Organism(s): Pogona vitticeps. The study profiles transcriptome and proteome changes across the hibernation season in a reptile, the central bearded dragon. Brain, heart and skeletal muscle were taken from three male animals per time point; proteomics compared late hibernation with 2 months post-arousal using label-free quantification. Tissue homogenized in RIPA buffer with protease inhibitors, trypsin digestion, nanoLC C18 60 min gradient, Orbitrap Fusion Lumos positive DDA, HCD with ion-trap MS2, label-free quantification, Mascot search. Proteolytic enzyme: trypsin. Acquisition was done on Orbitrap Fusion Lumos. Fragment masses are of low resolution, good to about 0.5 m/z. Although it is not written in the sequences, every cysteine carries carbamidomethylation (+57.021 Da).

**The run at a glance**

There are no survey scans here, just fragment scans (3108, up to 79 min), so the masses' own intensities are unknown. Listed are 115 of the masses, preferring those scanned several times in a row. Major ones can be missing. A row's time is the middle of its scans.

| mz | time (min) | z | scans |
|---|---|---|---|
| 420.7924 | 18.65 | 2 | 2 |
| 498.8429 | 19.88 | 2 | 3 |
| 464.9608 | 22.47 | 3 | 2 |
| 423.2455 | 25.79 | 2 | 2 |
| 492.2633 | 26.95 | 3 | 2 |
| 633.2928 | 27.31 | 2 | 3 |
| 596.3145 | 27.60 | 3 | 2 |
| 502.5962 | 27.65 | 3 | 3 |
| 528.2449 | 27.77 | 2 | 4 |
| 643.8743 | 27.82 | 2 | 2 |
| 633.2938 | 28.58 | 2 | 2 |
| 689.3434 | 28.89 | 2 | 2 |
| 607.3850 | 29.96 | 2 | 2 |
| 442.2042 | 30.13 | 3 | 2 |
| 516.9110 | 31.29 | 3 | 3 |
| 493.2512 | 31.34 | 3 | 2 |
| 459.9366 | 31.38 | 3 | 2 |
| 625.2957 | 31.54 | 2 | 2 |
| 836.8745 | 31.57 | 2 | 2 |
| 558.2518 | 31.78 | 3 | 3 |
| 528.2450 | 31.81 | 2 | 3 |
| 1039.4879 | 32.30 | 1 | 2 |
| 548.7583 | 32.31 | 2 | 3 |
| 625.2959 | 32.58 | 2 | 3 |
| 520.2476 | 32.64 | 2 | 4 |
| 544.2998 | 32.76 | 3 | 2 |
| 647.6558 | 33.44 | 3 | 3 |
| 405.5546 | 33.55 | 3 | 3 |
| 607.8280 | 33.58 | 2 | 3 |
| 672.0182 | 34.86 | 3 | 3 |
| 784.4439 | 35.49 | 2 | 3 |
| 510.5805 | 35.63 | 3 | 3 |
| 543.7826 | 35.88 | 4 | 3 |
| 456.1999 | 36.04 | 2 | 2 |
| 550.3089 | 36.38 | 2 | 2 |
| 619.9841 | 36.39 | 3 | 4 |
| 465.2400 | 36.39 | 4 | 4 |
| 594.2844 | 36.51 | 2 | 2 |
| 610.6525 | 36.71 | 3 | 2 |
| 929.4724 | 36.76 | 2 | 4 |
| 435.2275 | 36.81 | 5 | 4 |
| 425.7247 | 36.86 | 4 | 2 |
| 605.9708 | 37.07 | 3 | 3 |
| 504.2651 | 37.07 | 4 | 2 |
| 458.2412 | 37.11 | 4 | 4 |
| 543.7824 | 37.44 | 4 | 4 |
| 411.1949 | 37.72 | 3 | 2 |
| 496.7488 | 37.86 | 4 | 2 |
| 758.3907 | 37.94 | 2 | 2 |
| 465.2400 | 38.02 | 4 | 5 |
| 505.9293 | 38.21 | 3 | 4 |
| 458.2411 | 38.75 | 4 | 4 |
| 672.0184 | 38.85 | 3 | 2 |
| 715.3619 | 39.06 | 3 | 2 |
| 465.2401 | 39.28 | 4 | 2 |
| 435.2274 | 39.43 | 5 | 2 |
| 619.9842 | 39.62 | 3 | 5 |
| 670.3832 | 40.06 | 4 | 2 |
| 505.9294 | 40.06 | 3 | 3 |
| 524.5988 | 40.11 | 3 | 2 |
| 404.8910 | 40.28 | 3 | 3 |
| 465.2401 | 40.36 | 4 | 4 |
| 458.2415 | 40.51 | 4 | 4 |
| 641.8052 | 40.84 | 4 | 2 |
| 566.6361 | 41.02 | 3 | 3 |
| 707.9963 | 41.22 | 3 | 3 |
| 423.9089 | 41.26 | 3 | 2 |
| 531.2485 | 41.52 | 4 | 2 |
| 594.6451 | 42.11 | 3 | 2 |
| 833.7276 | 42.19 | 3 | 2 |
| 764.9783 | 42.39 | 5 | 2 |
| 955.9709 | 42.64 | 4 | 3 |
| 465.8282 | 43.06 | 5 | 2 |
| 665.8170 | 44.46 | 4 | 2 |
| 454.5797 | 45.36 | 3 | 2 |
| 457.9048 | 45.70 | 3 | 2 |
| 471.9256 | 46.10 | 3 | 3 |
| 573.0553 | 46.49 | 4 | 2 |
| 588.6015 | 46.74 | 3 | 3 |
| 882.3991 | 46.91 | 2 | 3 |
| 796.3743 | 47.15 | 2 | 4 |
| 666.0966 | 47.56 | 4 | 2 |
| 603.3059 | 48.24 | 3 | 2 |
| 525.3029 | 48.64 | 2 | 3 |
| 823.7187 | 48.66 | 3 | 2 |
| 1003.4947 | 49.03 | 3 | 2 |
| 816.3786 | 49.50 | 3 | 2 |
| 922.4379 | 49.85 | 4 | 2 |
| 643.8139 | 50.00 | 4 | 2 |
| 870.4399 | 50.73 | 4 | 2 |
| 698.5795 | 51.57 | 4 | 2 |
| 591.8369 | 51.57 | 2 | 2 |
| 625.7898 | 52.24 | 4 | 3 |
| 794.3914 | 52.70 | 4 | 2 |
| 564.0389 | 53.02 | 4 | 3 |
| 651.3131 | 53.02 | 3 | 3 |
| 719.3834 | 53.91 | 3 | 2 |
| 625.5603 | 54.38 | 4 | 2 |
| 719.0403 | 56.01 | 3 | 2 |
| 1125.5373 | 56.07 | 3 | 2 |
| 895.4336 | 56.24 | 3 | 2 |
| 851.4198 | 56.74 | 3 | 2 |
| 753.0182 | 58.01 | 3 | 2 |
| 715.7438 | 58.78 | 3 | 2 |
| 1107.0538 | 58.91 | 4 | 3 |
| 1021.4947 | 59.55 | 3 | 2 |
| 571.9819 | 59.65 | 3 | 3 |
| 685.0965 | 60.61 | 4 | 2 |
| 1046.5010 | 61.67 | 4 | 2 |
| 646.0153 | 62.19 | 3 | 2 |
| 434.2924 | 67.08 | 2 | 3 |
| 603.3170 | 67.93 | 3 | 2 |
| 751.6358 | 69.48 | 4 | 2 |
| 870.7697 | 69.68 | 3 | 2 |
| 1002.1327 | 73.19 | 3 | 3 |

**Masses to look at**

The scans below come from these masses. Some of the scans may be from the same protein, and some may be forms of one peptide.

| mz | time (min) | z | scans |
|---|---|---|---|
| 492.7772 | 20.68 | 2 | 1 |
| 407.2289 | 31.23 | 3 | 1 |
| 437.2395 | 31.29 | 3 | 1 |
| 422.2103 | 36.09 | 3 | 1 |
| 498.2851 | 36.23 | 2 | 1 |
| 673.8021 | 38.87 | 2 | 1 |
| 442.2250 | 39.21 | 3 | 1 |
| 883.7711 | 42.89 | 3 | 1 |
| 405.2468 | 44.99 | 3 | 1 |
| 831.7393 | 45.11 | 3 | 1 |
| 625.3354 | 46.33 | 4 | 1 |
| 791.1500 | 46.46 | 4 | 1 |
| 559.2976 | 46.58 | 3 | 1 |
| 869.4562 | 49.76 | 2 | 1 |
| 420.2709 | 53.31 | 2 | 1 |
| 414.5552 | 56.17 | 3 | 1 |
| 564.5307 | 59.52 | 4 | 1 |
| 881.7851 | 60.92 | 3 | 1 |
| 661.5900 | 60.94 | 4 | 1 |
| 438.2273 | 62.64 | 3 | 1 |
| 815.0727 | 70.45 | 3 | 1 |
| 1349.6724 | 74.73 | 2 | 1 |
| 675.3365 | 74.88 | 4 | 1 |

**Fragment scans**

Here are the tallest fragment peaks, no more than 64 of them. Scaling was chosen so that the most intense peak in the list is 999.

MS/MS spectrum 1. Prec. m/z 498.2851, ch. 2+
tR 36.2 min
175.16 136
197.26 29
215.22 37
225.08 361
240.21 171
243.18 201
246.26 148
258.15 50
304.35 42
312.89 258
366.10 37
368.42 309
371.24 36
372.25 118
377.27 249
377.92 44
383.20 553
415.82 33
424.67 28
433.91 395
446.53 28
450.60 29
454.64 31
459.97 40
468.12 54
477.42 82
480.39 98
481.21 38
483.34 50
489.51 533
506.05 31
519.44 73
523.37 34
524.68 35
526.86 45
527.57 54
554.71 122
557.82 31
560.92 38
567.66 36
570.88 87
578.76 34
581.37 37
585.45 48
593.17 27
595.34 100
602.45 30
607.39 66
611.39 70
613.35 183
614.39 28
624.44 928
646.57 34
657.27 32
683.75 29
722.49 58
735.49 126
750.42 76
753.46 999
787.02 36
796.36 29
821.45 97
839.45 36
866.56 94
Ion assignments: 175.16 is y1, 246.26 is y2, 383.20 is y3, 624.44 is y5, 312.89 is y5 2+, 753.46 is y6, 377.27 is y6 2+, 866.56 is y7, 433.91 is y7 2+, 243.18 is b2, 372.25 is b3, 613.35 is b5, 750.42 is b6, 821.45 is b7, 607.39 is y5-NH3, 735.49 is y6-H2O, 368.42 is y6-H2O 2+, 225.08 is b2-H2O, 483.34 is b4-NH3, 595.34 is b5-H2O, 215.22 is a2, 722.49 is a6, 489.51 is parent-H2O 2+, 614.39 is b5 M+1
Peptide candidates:
* (ac)-SIEKIHAR [near certain, 99%]
Protein: Alpha-enolase (ENO2, A0A6J0UNW7)

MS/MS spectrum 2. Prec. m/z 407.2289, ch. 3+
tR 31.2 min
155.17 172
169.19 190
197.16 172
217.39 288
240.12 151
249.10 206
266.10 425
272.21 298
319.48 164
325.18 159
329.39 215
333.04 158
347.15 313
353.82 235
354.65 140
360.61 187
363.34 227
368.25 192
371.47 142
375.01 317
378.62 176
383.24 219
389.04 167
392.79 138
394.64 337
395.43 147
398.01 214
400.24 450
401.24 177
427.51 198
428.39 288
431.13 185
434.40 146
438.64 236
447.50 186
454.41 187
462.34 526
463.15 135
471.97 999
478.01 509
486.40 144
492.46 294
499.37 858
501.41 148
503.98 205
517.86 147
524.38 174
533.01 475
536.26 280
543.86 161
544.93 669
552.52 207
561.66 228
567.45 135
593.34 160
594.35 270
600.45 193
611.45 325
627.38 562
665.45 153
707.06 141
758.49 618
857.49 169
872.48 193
Ion assignments: 272.21 is y2, 400.24 is y3, 499.37 is y4, 627.38 is y5, 758.49 is y6, 857.49 is y7, 478.01 is y8 2+, 266.10 is b2, 462.34 is b4, 593.34 is b5, 383.24 is y3-NH3, 249.10 is b2-NH3, 463.15 is b4 M+1
Peptide candidates:
* HQPVMKVQPR [near certain, 99%]
Protein: Striated muscle preferentially expressed protein kinase isoform X1 (SPEG, A0A6J0TNS4)

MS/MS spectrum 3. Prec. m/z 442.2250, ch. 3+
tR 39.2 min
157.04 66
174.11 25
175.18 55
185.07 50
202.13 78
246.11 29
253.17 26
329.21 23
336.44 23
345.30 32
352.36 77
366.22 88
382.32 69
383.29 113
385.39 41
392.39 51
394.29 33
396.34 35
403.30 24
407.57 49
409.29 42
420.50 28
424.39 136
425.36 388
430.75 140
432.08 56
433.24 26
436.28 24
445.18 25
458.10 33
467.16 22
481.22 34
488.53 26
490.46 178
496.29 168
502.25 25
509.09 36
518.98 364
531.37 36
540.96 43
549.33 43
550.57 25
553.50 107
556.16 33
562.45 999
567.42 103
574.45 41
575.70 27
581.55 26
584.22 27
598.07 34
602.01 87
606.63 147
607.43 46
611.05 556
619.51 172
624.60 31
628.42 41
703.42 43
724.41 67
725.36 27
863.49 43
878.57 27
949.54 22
Ion assignments: 175.18 is y1, 246.11 is y2, 409.29 is y3, 496.29 is y4, 724.41 is y6, 490.46 is y8 2+, 518.98 is y9 2+, 562.45 is y10 2+, 619.51 is y11 2+, 202.13 is b2, 445.18 is b5, 553.50 is y10-H2O 2+, 185.07 is b2-NH3, 174.11 is a2, 725.36 is y6 M+1
Peptide candidates:
* SNSGVRLDSYAR [near certain, 99%]
Protein: Phosphorylase b kinase regulatory subunit (PHKA1, A0ABM5EWK5)

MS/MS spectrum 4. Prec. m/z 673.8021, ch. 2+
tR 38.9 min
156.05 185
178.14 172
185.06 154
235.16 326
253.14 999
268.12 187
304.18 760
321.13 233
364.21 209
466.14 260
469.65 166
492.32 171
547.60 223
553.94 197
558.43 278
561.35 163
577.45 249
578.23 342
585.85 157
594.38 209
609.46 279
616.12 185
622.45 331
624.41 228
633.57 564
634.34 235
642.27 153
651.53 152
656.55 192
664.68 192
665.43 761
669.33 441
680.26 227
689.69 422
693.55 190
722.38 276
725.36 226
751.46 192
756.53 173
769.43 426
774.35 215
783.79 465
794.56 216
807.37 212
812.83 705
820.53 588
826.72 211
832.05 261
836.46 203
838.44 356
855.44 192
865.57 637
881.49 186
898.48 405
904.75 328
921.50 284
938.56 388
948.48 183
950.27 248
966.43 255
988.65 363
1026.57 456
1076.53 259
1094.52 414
Ion assignments: 156.05 is y1, 253.14 is y2, 622.45 is y5, 769.43 is y6, 898.48 is y7, 1026.57 is y8, 321.13 is b2, 578.23 is b4, 725.36 is b5, 838.44 is b6, 966.43 is b7, 1094.52 is b8, 235.16 is y2-H2O, 364.21 is y3-NH3, 751.46 is y6-H2O, 881.49 is y7-NH3, 948.48 is b7-H2O, 1076.53 is b8-H2O, 664.68 is parent-H2O 2+
Peptide candidates:
* CCKEFLQQPH [near certain, 99%]
Protein: Low molecular weight phosphotyrosine protein phosphatase (ACP1, A0A6J0STR2)

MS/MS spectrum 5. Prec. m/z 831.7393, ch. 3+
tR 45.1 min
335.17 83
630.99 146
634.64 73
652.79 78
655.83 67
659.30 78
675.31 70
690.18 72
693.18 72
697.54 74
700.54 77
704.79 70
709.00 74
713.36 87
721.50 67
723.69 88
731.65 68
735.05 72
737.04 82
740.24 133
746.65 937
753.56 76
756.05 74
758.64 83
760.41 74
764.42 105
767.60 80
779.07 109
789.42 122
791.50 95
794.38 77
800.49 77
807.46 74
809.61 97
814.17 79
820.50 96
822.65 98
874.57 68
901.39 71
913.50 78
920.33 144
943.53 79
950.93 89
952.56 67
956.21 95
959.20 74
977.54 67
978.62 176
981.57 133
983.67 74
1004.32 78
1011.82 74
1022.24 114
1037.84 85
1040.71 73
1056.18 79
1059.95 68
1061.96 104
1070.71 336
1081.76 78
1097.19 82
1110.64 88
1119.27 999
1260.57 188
Ion assignments: 335.17 is y2, 791.50 is y7, 920.33 is y8, 1260.57 is y11, 630.99 is y11 2+, 978.62 is y17 2+, 1022.24 is y18 2+, 1070.71 is y19 2+, 1119.27 is y20 2+, 746.65 is y20 3+, 789.42 is y21 3+, 764.42 is b8, 1061.96 is y19-NH3 2+ or y19-H2O 2+
Peptide candidates:
* GAKPPSPEELNLPKDEAGNVDCR [very likely, 90%]
Protein: Phosphorylase b kinase regulatory subunit (PHKA1, A0ABM5EWK5)

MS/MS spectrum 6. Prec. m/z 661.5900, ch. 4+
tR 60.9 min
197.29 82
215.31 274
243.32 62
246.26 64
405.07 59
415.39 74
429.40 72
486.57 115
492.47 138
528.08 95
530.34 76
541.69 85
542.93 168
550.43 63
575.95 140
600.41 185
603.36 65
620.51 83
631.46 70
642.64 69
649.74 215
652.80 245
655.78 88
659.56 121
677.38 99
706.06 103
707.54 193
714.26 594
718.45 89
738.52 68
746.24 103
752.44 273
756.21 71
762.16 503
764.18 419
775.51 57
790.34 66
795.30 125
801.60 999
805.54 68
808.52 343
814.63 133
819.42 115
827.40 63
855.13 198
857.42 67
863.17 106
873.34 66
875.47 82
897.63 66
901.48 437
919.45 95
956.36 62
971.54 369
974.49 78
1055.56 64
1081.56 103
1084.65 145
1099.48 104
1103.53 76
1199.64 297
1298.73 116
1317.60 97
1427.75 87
Ion assignments: 492.47 is y4, 620.51 is y5, 707.54 is y6, 808.52 is y7, 971.54 is y8, 486.57 is y8 2+, 1084.65 is y9, 542.93 is y9 2+, 1199.64 is y10, 1298.73 is y11, 649.74 is y11 2+, 1427.75 is y12, 764.18 is y13 2+, 814.63 is y14 2+, 863.17 is y15 2+, 575.95 is y15 3+, 752.44 is y20 3+, 243.32 is b2, 919.45 is b8, 718.45 is b19 3+, 603.36 is y5-NH3, 901.48 is b8-H2O, 1099.48 is b10-H2O
Peptide candidates:
* EIFDSRGNPTVEVDLYTSKGLFR [near certain, 99%]
Protein: phosphopyruvate hydratase (LOC110073260, A0A6J0SSP7)

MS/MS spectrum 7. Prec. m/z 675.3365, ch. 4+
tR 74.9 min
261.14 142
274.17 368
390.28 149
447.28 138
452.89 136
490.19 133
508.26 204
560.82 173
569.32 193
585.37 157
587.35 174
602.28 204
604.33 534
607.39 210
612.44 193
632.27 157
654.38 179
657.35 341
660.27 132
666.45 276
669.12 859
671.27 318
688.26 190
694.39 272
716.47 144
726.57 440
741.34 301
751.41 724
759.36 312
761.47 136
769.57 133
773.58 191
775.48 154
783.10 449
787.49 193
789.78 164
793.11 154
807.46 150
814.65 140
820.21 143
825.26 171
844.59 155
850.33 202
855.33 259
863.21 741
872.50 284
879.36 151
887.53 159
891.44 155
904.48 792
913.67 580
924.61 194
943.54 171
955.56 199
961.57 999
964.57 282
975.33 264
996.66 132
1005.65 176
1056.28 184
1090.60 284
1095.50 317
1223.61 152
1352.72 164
Ion assignments: 274.17 is y2, 490.19 is y4, 604.33 is y5, 751.41 is y6, 850.33 is y7, 964.57 is y8, 1095.50 is y9, 1223.61 is y10, 612.44 is y10 2+, 1352.72 is y11, 726.57 is y12 2+, 783.10 is y13 2+, 863.21 is y14 2+, 913.67 is y15 2+, 1005.65 is y17 2+, 1056.28 is y18 2+, 587.35 is b6, 688.26 is b7, 759.36 is b8, 872.50 is b9, 924.61 is b17 2+, 904.48 is y15-H2O 2+, 996.66 is y17-H2O 2+, 569.32 is b6-H2O, 741.34 is b8-H2O, 955.56 is b10-H2O, 793.11 is b15-H2O 2+
Peptide candidates:
* VGEATETALTCLVEKMNVFNTDVR selected as M+1 [very likely, 90%]
Protein: Calcium-transporting ATPase (ATP2A1, A0ABM5GSL3)

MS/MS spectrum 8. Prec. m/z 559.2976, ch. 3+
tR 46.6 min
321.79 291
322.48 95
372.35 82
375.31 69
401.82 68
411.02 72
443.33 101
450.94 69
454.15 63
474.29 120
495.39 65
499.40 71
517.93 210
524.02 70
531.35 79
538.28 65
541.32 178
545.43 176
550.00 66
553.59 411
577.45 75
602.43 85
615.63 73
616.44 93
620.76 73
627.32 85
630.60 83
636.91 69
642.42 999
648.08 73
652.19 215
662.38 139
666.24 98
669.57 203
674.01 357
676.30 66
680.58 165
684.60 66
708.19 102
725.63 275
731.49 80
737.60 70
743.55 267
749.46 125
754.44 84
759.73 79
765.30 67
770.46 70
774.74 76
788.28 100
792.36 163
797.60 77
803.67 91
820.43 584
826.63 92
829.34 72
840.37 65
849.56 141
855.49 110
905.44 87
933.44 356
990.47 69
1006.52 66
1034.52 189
Ion assignments: 474.29 is y4, 545.43 is y5, 642.42 is y6, 321.79 is y6 2+, 743.55 is y7, 372.35 is y7 2+, 662.38 is b6, 749.46 is b7, 820.43 is b8, 933.44 is b9, 1034.52 is b10, 517.93 is b10 2+, 553.59 is parent-H2O 3+
Peptide candidates:
* SMRATDSALTPAVSIR [near certain, 99%]
Protein: Phosphorylase b kinase regulatory subunit (PHKA1, A0ABM5EWK5)

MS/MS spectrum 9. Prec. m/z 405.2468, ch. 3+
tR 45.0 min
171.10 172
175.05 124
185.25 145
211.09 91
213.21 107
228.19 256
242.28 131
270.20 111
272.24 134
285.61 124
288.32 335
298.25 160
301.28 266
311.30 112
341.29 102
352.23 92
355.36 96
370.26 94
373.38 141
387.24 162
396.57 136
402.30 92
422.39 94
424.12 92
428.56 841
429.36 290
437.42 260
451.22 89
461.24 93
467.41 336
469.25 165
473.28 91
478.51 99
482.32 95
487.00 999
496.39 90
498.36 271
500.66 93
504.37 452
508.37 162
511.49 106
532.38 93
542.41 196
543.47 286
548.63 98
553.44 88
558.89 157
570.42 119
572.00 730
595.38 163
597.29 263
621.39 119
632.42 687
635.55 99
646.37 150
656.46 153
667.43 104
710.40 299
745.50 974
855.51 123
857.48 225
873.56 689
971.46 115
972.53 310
Ion assignments: 175.05 is y1, 288.32 is y2, 504.37 is y4, 632.42 is y5, 745.50 is y6, 373.38 is y6 2+, 873.56 is y7, 437.42 is y7 2+, 972.53 is y8, 487.00 is y8 2+, 543.47 is y9 2+, 572.00 is y10 2+, 242.28 is b3, 341.29 is b4, 469.25 is b5, 710.40 is b7, 270.20 is y2-H2O
Peptide candidates:
* AGIVQLKSEIR [near certain, 99%]
Protein: Phosphorylase b kinase regulatory subunit (PHKA1, A0ABM5EWK5)

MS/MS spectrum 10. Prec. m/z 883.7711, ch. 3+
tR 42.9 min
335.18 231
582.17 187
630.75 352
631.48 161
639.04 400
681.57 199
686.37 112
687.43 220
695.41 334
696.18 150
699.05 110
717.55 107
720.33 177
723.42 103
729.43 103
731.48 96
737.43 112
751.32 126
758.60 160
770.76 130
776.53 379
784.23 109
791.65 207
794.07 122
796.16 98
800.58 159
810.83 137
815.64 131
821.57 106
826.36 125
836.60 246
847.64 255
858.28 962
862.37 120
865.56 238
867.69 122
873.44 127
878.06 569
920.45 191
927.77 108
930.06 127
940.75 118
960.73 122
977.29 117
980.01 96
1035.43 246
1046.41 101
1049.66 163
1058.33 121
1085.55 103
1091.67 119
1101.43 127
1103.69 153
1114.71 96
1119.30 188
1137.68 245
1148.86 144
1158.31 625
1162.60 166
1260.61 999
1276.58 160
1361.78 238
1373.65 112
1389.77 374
Compared with scan 5, this peptide measures about 156.10 Da heavier. Shared peaks include that scan's y2, y8, y11, y11 2+ and y20 2+.
Ion assignments: 335.18 is y2, 720.33 is y6, 920.45 is y8, 1035.43 is y9, 1260.61 is y11, 630.75 is y11 2+, 1373.65 is y12, 687.43 is y12 2+, 1119.30 is y20 2+, 1049.66 is b10, 1162.60 is b11, 639.04 is b12 2+, 1389.77 is b13, 695.41 is b13 2+, 1158.31 is b22 2+, 686.37 is b13-H2O 2+, 1091.67 is b21-H2O 2+, 865.56 is y15 2+ or b16 2+, 930.06 is b17 2+ or y16 2+, 878.06 is parent-H2O 3+
Peptide candidates:
* RGAKPPSPEELNLPKDEAGNVDCR [near certain, 99%]
Protein: Phosphorylase b kinase regulatory subunit (PHKA1, A0ABM5EWK5)

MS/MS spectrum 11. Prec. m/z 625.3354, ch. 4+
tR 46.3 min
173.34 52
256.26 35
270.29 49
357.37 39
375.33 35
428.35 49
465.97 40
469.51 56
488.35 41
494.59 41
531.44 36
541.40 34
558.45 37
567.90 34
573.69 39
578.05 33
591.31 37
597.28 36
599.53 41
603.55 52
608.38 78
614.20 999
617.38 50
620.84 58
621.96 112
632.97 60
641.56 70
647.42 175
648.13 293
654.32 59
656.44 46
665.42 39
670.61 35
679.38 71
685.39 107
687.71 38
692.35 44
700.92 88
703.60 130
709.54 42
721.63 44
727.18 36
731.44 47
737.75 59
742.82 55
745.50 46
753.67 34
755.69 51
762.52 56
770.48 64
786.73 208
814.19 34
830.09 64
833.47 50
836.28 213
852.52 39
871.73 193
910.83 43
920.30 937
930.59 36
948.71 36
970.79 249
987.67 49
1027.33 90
Ion assignments: 762.52 is y7, 930.59 is y9, 987.67 is y10, 786.73 is y15 2+, 836.28 is y16 2+, 871.73 is y17 2+, 920.30 is y18 2+, 970.79 is y19 2+, 647.42 is y19 3+, 1027.33 is y20 2+, 685.39 is y20 3+
Peptide candidates:
* ATDSALTPAVSIREVGPAGATKTER [near certain, 99%]
Protein: Phosphorylase b kinase regulatory subunit (PHKA1, A0ABM5EWK5)

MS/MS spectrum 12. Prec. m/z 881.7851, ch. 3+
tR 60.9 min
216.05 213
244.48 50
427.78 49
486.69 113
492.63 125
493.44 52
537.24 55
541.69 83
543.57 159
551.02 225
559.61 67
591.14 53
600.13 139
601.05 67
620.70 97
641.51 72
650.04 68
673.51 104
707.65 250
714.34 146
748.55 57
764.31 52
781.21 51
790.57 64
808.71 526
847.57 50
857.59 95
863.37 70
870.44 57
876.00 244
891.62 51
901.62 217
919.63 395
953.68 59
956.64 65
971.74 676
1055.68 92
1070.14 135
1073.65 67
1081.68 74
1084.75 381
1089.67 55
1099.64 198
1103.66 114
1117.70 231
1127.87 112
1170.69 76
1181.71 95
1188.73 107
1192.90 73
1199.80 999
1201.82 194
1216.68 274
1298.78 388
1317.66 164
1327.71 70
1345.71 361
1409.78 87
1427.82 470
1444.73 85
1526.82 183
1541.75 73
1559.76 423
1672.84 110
Same neutral mass as scan 6, in a different charge state and at about the same time. The peaks in common include that scan's y8 2+, y9, y10, y11, y11 2+, y12, y13 2+ and y15 2+.
Ion assignments: 492.63 is y4, 620.70 is y5, 707.65 is y6, 808.71 is y7, 971.74 is y8, 486.69 is y8 2+, 1084.75 is y9, 1199.80 is y10, 1298.78 is y11, 650.04 is y11 2+, 1427.82 is y12, 1526.82 is y13, 764.31 is y13 2+, 863.37 is y15 2+, 1070.14 is y19 2+, 1127.87 is y20 2+, 748.55 is b6, 919.63 is b8, 1117.70 is b10, 559.61 is b10 2+, 1216.68 is b11, 1345.71 is b12, 673.51 is b12 2+, 1444.73 is b13, 1559.76 is b14, 1672.84 is b15, 790.57 is y7-H2O, 953.68 is y8-H2O, 1181.71 is y10-H2O, 1409.78 is y12-H2O, 901.62 is b8-H2O, 1099.64 is b10-H2O, 600.13 is b11-H2O 2+, 1327.71 is b12-H2O, 1541.75 is b14-H2O, 891.62 is a8, 1089.67 is a10, 876.00 is parent-H2O 3+, 493.44 is y4 M+1
Peptide candidates:
* EIFDSRGNPTVEVDLYTSKGLFR [near certain, 99%]
Protein: phosphopyruvate hydratase (LOC110073260, A0A6J0SSP7)

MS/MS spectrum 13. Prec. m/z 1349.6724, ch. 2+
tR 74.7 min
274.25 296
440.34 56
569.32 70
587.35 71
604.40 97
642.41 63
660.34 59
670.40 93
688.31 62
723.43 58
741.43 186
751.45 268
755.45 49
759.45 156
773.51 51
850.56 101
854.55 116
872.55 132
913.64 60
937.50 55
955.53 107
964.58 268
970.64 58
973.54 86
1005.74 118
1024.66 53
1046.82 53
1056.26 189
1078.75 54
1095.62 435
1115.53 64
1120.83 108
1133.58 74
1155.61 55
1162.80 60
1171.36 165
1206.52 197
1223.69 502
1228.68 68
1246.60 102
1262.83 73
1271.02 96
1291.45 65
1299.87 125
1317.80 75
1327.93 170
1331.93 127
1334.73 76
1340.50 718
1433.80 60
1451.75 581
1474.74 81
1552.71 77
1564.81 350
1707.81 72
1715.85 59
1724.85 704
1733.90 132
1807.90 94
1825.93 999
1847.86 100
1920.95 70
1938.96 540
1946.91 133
Ion assignments: 274.25 is y2, 604.40 is y5, 751.45 is y6, 850.56 is y7, 964.58 is y8, 1095.62 is y9, 1223.69 is y10, 1451.75 is y12, 1564.81 is y13, 1724.85 is y14, 1825.93 is y15, 913.64 is y15 2+, 1938.96 is y16, 1005.74 is y17 2+, 1056.26 is y18 2+, 1120.83 is y19 2+, 1171.36 is y20 2+, 1271.02 is y22 2+, 1299.87 is y23 2+, 688.31 is b7, 759.45 is b8, 872.55 is b9, 973.54 is b10, 1133.58 is b11, 1246.60 is b12, 1474.74 is b14, 1733.90 is b16, 1847.86 is b17, 1946.91 is b18, 1334.73 is y11-H2O, 1433.80 is y12-H2O, 1707.81 is y14-NH3, 1807.90 is y15-H2O, 1920.95 is y16-H2O, 440.34 is b5-H2O, 569.32 is b6-H2O, 670.40 is b7-H2O, 741.43 is b8-H2O, 854.55 is b9-H2O, 955.53 is b10-H2O, 1115.53 is b11-H2O, 1228.68 is b12-H2O, 1715.85 is b16-H2O, 660.34 is a7, 1317.80 is a13, 1206.52 is y21 2+ or y10-NH3, 1340.50 is parent-H2O 2+
Peptide candidates:
* VGEATETALTCLVEKMNVFNTDVR selected as M+1 [very likely, 90%]
Protein: Calcium-transporting ATPase (ATP2A1, A0ABM5GSL3)

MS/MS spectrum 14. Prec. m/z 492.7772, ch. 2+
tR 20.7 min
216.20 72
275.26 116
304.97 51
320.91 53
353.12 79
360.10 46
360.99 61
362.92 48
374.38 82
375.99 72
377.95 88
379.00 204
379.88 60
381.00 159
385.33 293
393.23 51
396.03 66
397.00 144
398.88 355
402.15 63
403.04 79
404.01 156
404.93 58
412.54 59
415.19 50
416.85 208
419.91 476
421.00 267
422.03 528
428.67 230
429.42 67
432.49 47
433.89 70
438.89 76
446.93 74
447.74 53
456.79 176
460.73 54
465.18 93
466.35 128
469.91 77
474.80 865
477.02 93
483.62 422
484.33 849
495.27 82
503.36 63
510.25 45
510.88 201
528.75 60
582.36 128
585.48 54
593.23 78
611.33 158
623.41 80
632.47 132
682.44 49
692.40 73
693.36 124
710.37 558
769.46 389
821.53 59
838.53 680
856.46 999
Ion assignments: 275.26 is y2, 374.38 is y3, 503.36 is y4, 632.47 is y5, 769.46 is y6, 385.33 is y6 2+, 856.46 is y7, 428.67 is y7 2+, 216.20 is b2, 611.33 is b5, 710.37 is b6, 838.53 is b7, 465.18 is b4-NH3, 593.23 is b5-H2O, 692.40 is b6-H2O, 693.36 is b6-NH3, 821.53 is b7-NH3, 419.91 is b7 2+ or y7-H2O 2+, 483.62 is parent-H2O 2+
Peptide candidates:
* KSHEEVKK [near certain, 99%]
Protein: Parvalbumin (PVALB, A0A6J0T480)

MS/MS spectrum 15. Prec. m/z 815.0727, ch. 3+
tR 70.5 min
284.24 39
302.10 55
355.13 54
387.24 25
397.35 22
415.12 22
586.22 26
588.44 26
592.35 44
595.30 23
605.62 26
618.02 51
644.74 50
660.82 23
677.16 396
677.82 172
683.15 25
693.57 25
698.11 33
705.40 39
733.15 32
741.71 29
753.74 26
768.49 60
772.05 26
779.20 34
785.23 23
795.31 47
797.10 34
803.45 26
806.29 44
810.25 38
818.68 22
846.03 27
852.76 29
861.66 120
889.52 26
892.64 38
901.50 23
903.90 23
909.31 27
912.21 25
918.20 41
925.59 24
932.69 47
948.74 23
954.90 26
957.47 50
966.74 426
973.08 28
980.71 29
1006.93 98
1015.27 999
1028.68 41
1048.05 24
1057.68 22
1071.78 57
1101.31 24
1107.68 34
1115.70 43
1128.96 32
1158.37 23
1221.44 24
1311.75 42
Ion assignments: 618.02 is y10 2+, 768.49 is y12 2+, 861.66 is y13 2+, 918.20 is y14 2+, 966.74 is y15 2+, 1015.27 is y16 2+, 677.16 is y16 3+, 302.10 is b3, 415.12 is b4, 1006.93 is y16-NH3 2+, 677.82 is b11-H2O 2+
Peptide candidates:
* EGDLPPLWWDYVTRSRENPI [near certain, 99%]
Protein: NADH dehydrogenase [ubiquinone] 1 beta subcomplex subunit 9 (NDUFB9, A0A6J0TX65)

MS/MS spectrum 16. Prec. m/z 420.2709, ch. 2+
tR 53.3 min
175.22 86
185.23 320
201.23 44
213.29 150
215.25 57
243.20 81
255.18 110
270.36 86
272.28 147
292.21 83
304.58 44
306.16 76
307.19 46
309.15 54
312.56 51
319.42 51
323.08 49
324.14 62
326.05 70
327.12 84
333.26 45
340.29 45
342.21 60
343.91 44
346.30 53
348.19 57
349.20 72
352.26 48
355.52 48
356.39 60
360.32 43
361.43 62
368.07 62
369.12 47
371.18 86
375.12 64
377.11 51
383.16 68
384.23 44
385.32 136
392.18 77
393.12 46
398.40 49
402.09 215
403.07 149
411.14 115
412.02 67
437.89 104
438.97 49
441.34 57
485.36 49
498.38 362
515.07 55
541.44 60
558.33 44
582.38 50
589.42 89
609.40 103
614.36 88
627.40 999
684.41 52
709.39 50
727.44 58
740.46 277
Ion assignments: 175.22 is y1, 272.28 is y2, 385.32 is y3, 498.38 is y4, 627.40 is y5, 740.46 is y6, 213.29 is b2, 342.21 is b3, 255.18 is y2-NH3, 609.40 is y5-H2O, 185.23 is a2, 411.14 is parent-H2O 2+
Peptide candidates:
* VLELIPR [very likely, 95%]
Protein: Target of Myb1 membrane trafficking protein isoform X1 (TOM1, A0A6J0T3V8)

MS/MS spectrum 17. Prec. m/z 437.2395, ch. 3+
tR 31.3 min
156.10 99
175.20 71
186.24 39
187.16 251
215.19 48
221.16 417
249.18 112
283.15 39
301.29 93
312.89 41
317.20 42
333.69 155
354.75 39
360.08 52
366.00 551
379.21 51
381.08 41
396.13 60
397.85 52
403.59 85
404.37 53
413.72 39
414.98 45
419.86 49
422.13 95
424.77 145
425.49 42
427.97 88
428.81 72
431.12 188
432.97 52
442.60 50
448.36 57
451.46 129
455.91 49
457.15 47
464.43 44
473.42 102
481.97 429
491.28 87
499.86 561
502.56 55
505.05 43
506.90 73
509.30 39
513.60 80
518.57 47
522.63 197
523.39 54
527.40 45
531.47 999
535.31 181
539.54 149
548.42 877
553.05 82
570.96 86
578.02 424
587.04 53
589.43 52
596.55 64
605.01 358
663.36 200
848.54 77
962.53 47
Ion assignments: 175.20 is y1, 317.20 is y3, 448.36 is y4, 535.31 is y5, 663.36 is y6, 848.54 is y8, 424.77 is y8 2+, 962.53 is y9, 481.97 is y9 2+, 531.47 is y10 2+, 605.01 is y11 2+, 403.59 is y11 3+, 249.18 is b2, 221.16 is a2, 491.28 is a5
Peptide candidates:
* TFVNGKKSMAAR [near certain, 99%]
Protein: Cytochrome b-c1 complex subunit 2, mitochondrial (UQCRC2, A0A6J0U360)

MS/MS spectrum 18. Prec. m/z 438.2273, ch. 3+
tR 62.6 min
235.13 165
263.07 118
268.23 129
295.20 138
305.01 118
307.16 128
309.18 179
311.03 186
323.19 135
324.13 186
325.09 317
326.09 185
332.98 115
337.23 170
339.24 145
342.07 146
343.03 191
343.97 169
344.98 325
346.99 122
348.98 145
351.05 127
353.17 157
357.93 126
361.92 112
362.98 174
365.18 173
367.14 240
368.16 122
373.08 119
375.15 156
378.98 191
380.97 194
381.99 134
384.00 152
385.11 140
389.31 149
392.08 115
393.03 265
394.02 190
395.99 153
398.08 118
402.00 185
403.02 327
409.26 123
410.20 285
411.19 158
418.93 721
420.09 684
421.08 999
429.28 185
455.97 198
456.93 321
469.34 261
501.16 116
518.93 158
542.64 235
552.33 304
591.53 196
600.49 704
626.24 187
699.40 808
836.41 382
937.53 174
Ion assignments: 552.33 is y4, 699.40 is y5, 836.41 is y6, 418.93 is y6 2+, 937.53 is y7, 469.34 is y7 2+, 600.49 is y9 2+
Peptide candidates:
* LDFTHFITRY [near certain, 99%]
Protein: acylphosphatase (ACYP2, A0A6J0UY50)

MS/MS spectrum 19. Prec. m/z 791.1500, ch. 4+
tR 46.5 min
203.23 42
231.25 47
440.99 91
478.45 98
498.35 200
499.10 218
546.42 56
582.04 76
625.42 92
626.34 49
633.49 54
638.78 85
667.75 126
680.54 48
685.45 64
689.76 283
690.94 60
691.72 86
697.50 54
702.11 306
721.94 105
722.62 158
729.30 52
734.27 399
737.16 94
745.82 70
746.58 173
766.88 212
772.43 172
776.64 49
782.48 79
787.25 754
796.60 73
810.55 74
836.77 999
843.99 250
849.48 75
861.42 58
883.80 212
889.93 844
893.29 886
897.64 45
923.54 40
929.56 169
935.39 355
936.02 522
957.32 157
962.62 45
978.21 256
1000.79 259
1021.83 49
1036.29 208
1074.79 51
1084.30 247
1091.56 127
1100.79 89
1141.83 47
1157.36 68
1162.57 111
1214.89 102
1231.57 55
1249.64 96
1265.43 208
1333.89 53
Ion assignments: -
Peptide candidates: none found

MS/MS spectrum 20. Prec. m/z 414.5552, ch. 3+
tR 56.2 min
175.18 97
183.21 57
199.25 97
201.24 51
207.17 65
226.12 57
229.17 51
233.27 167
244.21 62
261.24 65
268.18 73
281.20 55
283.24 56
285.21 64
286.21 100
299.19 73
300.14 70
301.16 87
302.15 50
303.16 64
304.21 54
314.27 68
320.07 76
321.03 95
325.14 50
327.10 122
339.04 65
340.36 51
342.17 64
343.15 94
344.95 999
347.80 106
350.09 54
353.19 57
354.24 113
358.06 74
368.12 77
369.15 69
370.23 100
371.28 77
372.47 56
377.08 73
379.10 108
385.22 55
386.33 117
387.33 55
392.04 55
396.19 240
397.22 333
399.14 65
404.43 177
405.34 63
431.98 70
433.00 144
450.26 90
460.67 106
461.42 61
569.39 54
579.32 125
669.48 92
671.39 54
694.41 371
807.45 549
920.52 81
Ion assignments: 303.16 is y2, 450.26 is y3, 579.32 is y4, 694.41 is y5, 347.80 is y5 2+, 807.45 is y6, 404.43 is y6 2+, 920.52 is y7, 460.67 is y7 2+, 285.21 is y2-H2O, 286.21 is y2-NH3, 175.18 is y1 or b2
Peptide candidates:
* SSFILDEFKR [near certain, 99%]
Protein: Elongation factor 1-gamma (EEF1G, A0A6J0VAB1)

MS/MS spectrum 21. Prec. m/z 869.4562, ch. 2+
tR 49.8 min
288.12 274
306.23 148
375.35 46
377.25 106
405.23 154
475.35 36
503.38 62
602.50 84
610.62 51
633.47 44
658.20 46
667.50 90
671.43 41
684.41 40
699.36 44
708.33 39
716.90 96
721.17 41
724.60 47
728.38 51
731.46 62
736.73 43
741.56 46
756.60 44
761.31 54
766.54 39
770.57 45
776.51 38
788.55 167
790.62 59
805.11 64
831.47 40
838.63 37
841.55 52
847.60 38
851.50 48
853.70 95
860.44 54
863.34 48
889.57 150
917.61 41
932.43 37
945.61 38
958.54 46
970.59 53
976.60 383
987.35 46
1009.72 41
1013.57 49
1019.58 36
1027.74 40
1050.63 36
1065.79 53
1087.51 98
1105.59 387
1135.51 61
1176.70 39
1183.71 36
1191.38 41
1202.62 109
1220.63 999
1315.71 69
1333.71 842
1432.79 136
Ion assignments: 375.35 is y3, 503.38 is y4, 602.50 is y5, 731.46 is y6, 788.55 is y7, 889.57 is y8, 976.60 is y9, 1105.59 is y10, 1220.63 is y11, 1333.71 is y12, 667.50 is y12 2+, 1432.79 is y13, 716.90 is y13 2+, 790.62 is y14 2+, 306.23 is b3, 405.23 is b4, 633.47 is b6, 770.57 is y7-H2O, 958.54 is y9-H2O, 1087.51 is y10-H2O, 1202.62 is y11-H2O, 1315.71 is y12-H2O, 288.12 is b3-H2O, 831.47 is b8-H2O, 932.43 is b9-H2O, 377.25 is a4, 860.44 is parent-H2O 2+
Peptide candidates:
* GTFVIDESTGEVKVTR [near certain, 99%]
Protein: Cadherin-13 (CDH13, A0A6J0UAB1)

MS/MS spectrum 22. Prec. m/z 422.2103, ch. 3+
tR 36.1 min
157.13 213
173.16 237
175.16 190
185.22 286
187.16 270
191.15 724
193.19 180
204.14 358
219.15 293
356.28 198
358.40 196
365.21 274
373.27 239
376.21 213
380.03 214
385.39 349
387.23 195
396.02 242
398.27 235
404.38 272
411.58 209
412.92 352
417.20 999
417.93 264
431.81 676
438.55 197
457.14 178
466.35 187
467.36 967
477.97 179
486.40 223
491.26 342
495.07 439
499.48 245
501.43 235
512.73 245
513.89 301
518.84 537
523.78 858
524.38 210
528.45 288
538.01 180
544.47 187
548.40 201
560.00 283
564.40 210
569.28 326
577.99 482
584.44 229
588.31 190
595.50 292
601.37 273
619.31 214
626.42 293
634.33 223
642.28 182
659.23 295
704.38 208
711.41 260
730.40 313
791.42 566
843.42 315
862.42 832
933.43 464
Ion assignments: 204.14 is y2, 376.21 is y4, 491.26 is y5, 619.31 is y6, 791.42 is y8, 862.42 is y9, 431.81 is y9 2+, 933.43 is y10, 467.36 is y10 2+, 523.78 is y11 2+, 219.15 is b2, 560.00 is b12 2+, 187.16 is y2-NH3, 601.37 is y6-H2O, 191.15 is a2
Peptide candidates:
* AFLAAGDKDGDGK [near certain, 99%]
Protein: Parvalbumin (PVALB, A0A6J0T480)

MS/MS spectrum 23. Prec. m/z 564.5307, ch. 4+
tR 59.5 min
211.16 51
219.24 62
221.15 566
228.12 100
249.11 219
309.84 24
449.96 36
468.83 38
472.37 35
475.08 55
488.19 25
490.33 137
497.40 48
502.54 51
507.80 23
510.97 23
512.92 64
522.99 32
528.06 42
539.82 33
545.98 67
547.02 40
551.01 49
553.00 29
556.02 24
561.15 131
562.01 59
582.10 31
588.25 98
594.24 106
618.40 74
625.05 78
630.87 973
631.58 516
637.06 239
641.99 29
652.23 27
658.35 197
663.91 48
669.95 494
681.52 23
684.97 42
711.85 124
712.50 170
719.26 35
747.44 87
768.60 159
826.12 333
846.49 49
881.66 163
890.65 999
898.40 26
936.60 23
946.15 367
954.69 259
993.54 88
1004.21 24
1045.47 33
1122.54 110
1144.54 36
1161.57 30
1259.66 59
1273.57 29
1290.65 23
Ion assignments: 490.33 is y4, 618.40 is y5, 309.84 is y5 2+, 747.44 is y6, 846.49 is y7, 993.54 is y8, 497.40 is y8 2+, 1122.54 is y9, 1259.66 is y10, 711.85 is y11 2+, 768.60 is y12 2+, 826.12 is y13 2+, 890.65 is y14 2+, 594.24 is y14 3+, 954.69 is y15 2+, 637.06 is y15 3+, 1004.21 is y16 2+, 669.95 is y16 3+, 249.11 is b2, 631.58 is b10 2+, 472.37 is y4-H2O, 881.66 is y14-H2O 2+, 588.25 is b5-NH3, 221.15 is a2
Peptide candidates:
* TFVQEDIYHEFVEKSVER [near certain, 99%]
Protein: Aldehyde dehydrogenase, mitochondrial (ALDH2, A0ABM5F359)

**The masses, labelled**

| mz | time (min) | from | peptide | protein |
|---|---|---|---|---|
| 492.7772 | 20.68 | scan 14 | KSHEEVKK | PVALB |
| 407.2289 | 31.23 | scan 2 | HQPVMKVQPR | SPEG |
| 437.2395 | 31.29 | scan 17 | TFVNGKKSMAAR | UQCRC2 |
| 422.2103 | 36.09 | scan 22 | AFLAAGDKDGDGK | PVALB |
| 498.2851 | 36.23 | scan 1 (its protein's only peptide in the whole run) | (ac)-SIEKIHAR | ENO2 (rests on one peptide) |
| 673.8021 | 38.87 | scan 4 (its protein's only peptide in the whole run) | CCKEFLQQPH | ACP1 (rests on one peptide) |
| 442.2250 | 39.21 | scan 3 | SNSGVRLDSYAR | PHKA1 |
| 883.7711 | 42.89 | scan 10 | RGAKPPSPEELNLPKDEAGNVDCR | PHKA1 |
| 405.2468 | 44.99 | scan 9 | AGIVQLKSEIR | PHKA1 |
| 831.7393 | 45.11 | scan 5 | GAKPPSPEELNLPKDEAGNVDCR | PHKA1 |
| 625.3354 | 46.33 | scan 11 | ATDSALTPAVSIREVGPAGATKTER | PHKA1 |
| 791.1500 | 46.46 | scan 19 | no label | - |
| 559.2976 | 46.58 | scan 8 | SMRATDSALTPAVSIR | PHKA1 |
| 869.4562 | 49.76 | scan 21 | GTFVIDESTGEVKVTR | CDH13 |
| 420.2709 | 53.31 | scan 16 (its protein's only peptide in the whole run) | VLELIPR | TOM1 (rests on one peptide) |
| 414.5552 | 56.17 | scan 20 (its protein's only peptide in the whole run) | SSFILDEFKR | EEF1G (rests on one peptide) |
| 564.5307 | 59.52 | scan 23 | TFVQEDIYHEFVEKSVER | ALDH2 |
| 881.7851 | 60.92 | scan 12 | EIFDSRGNPTVEVDLYTSKGLFR | phosphopyruvate hydratase (A0A6J0SSP7) |
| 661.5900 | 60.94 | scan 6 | EIFDSRGNPTVEVDLYTSKGLFR | phosphopyruvate hydratase (A0A6J0SSP7) |
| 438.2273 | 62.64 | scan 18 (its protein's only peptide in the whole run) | LDFTHFITRY | ACYP2 (rests on one peptide) |
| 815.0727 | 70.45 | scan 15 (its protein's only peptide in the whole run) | EGDLPPLWWDYVTRSRENPI | NDUFB9 (rests on one peptide) |
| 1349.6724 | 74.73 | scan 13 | VGEATETALTCLVEKMNVFNTDVR selected as M+1 | ATP2A1 |
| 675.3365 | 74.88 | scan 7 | VGEATETALTCLVEKMNVFNTDVR selected as M+1 | ATP2A1 |

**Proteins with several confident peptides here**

- Scans 3, 5, 8, 9, 10 and 11: 6 peptides of Phosphorylase b kinase regulatory subunit (PHKA1, A0ABM5EWK5). These scans cover residues 5-16, 742-765 and 973-1011 of its 1239 residues.
- Scans 14 and 22: 2 peptides of Parvalbumin (PVALB, A0A6J0T480). These scans cover residues 39-46 and 85-97 of its 110 residues.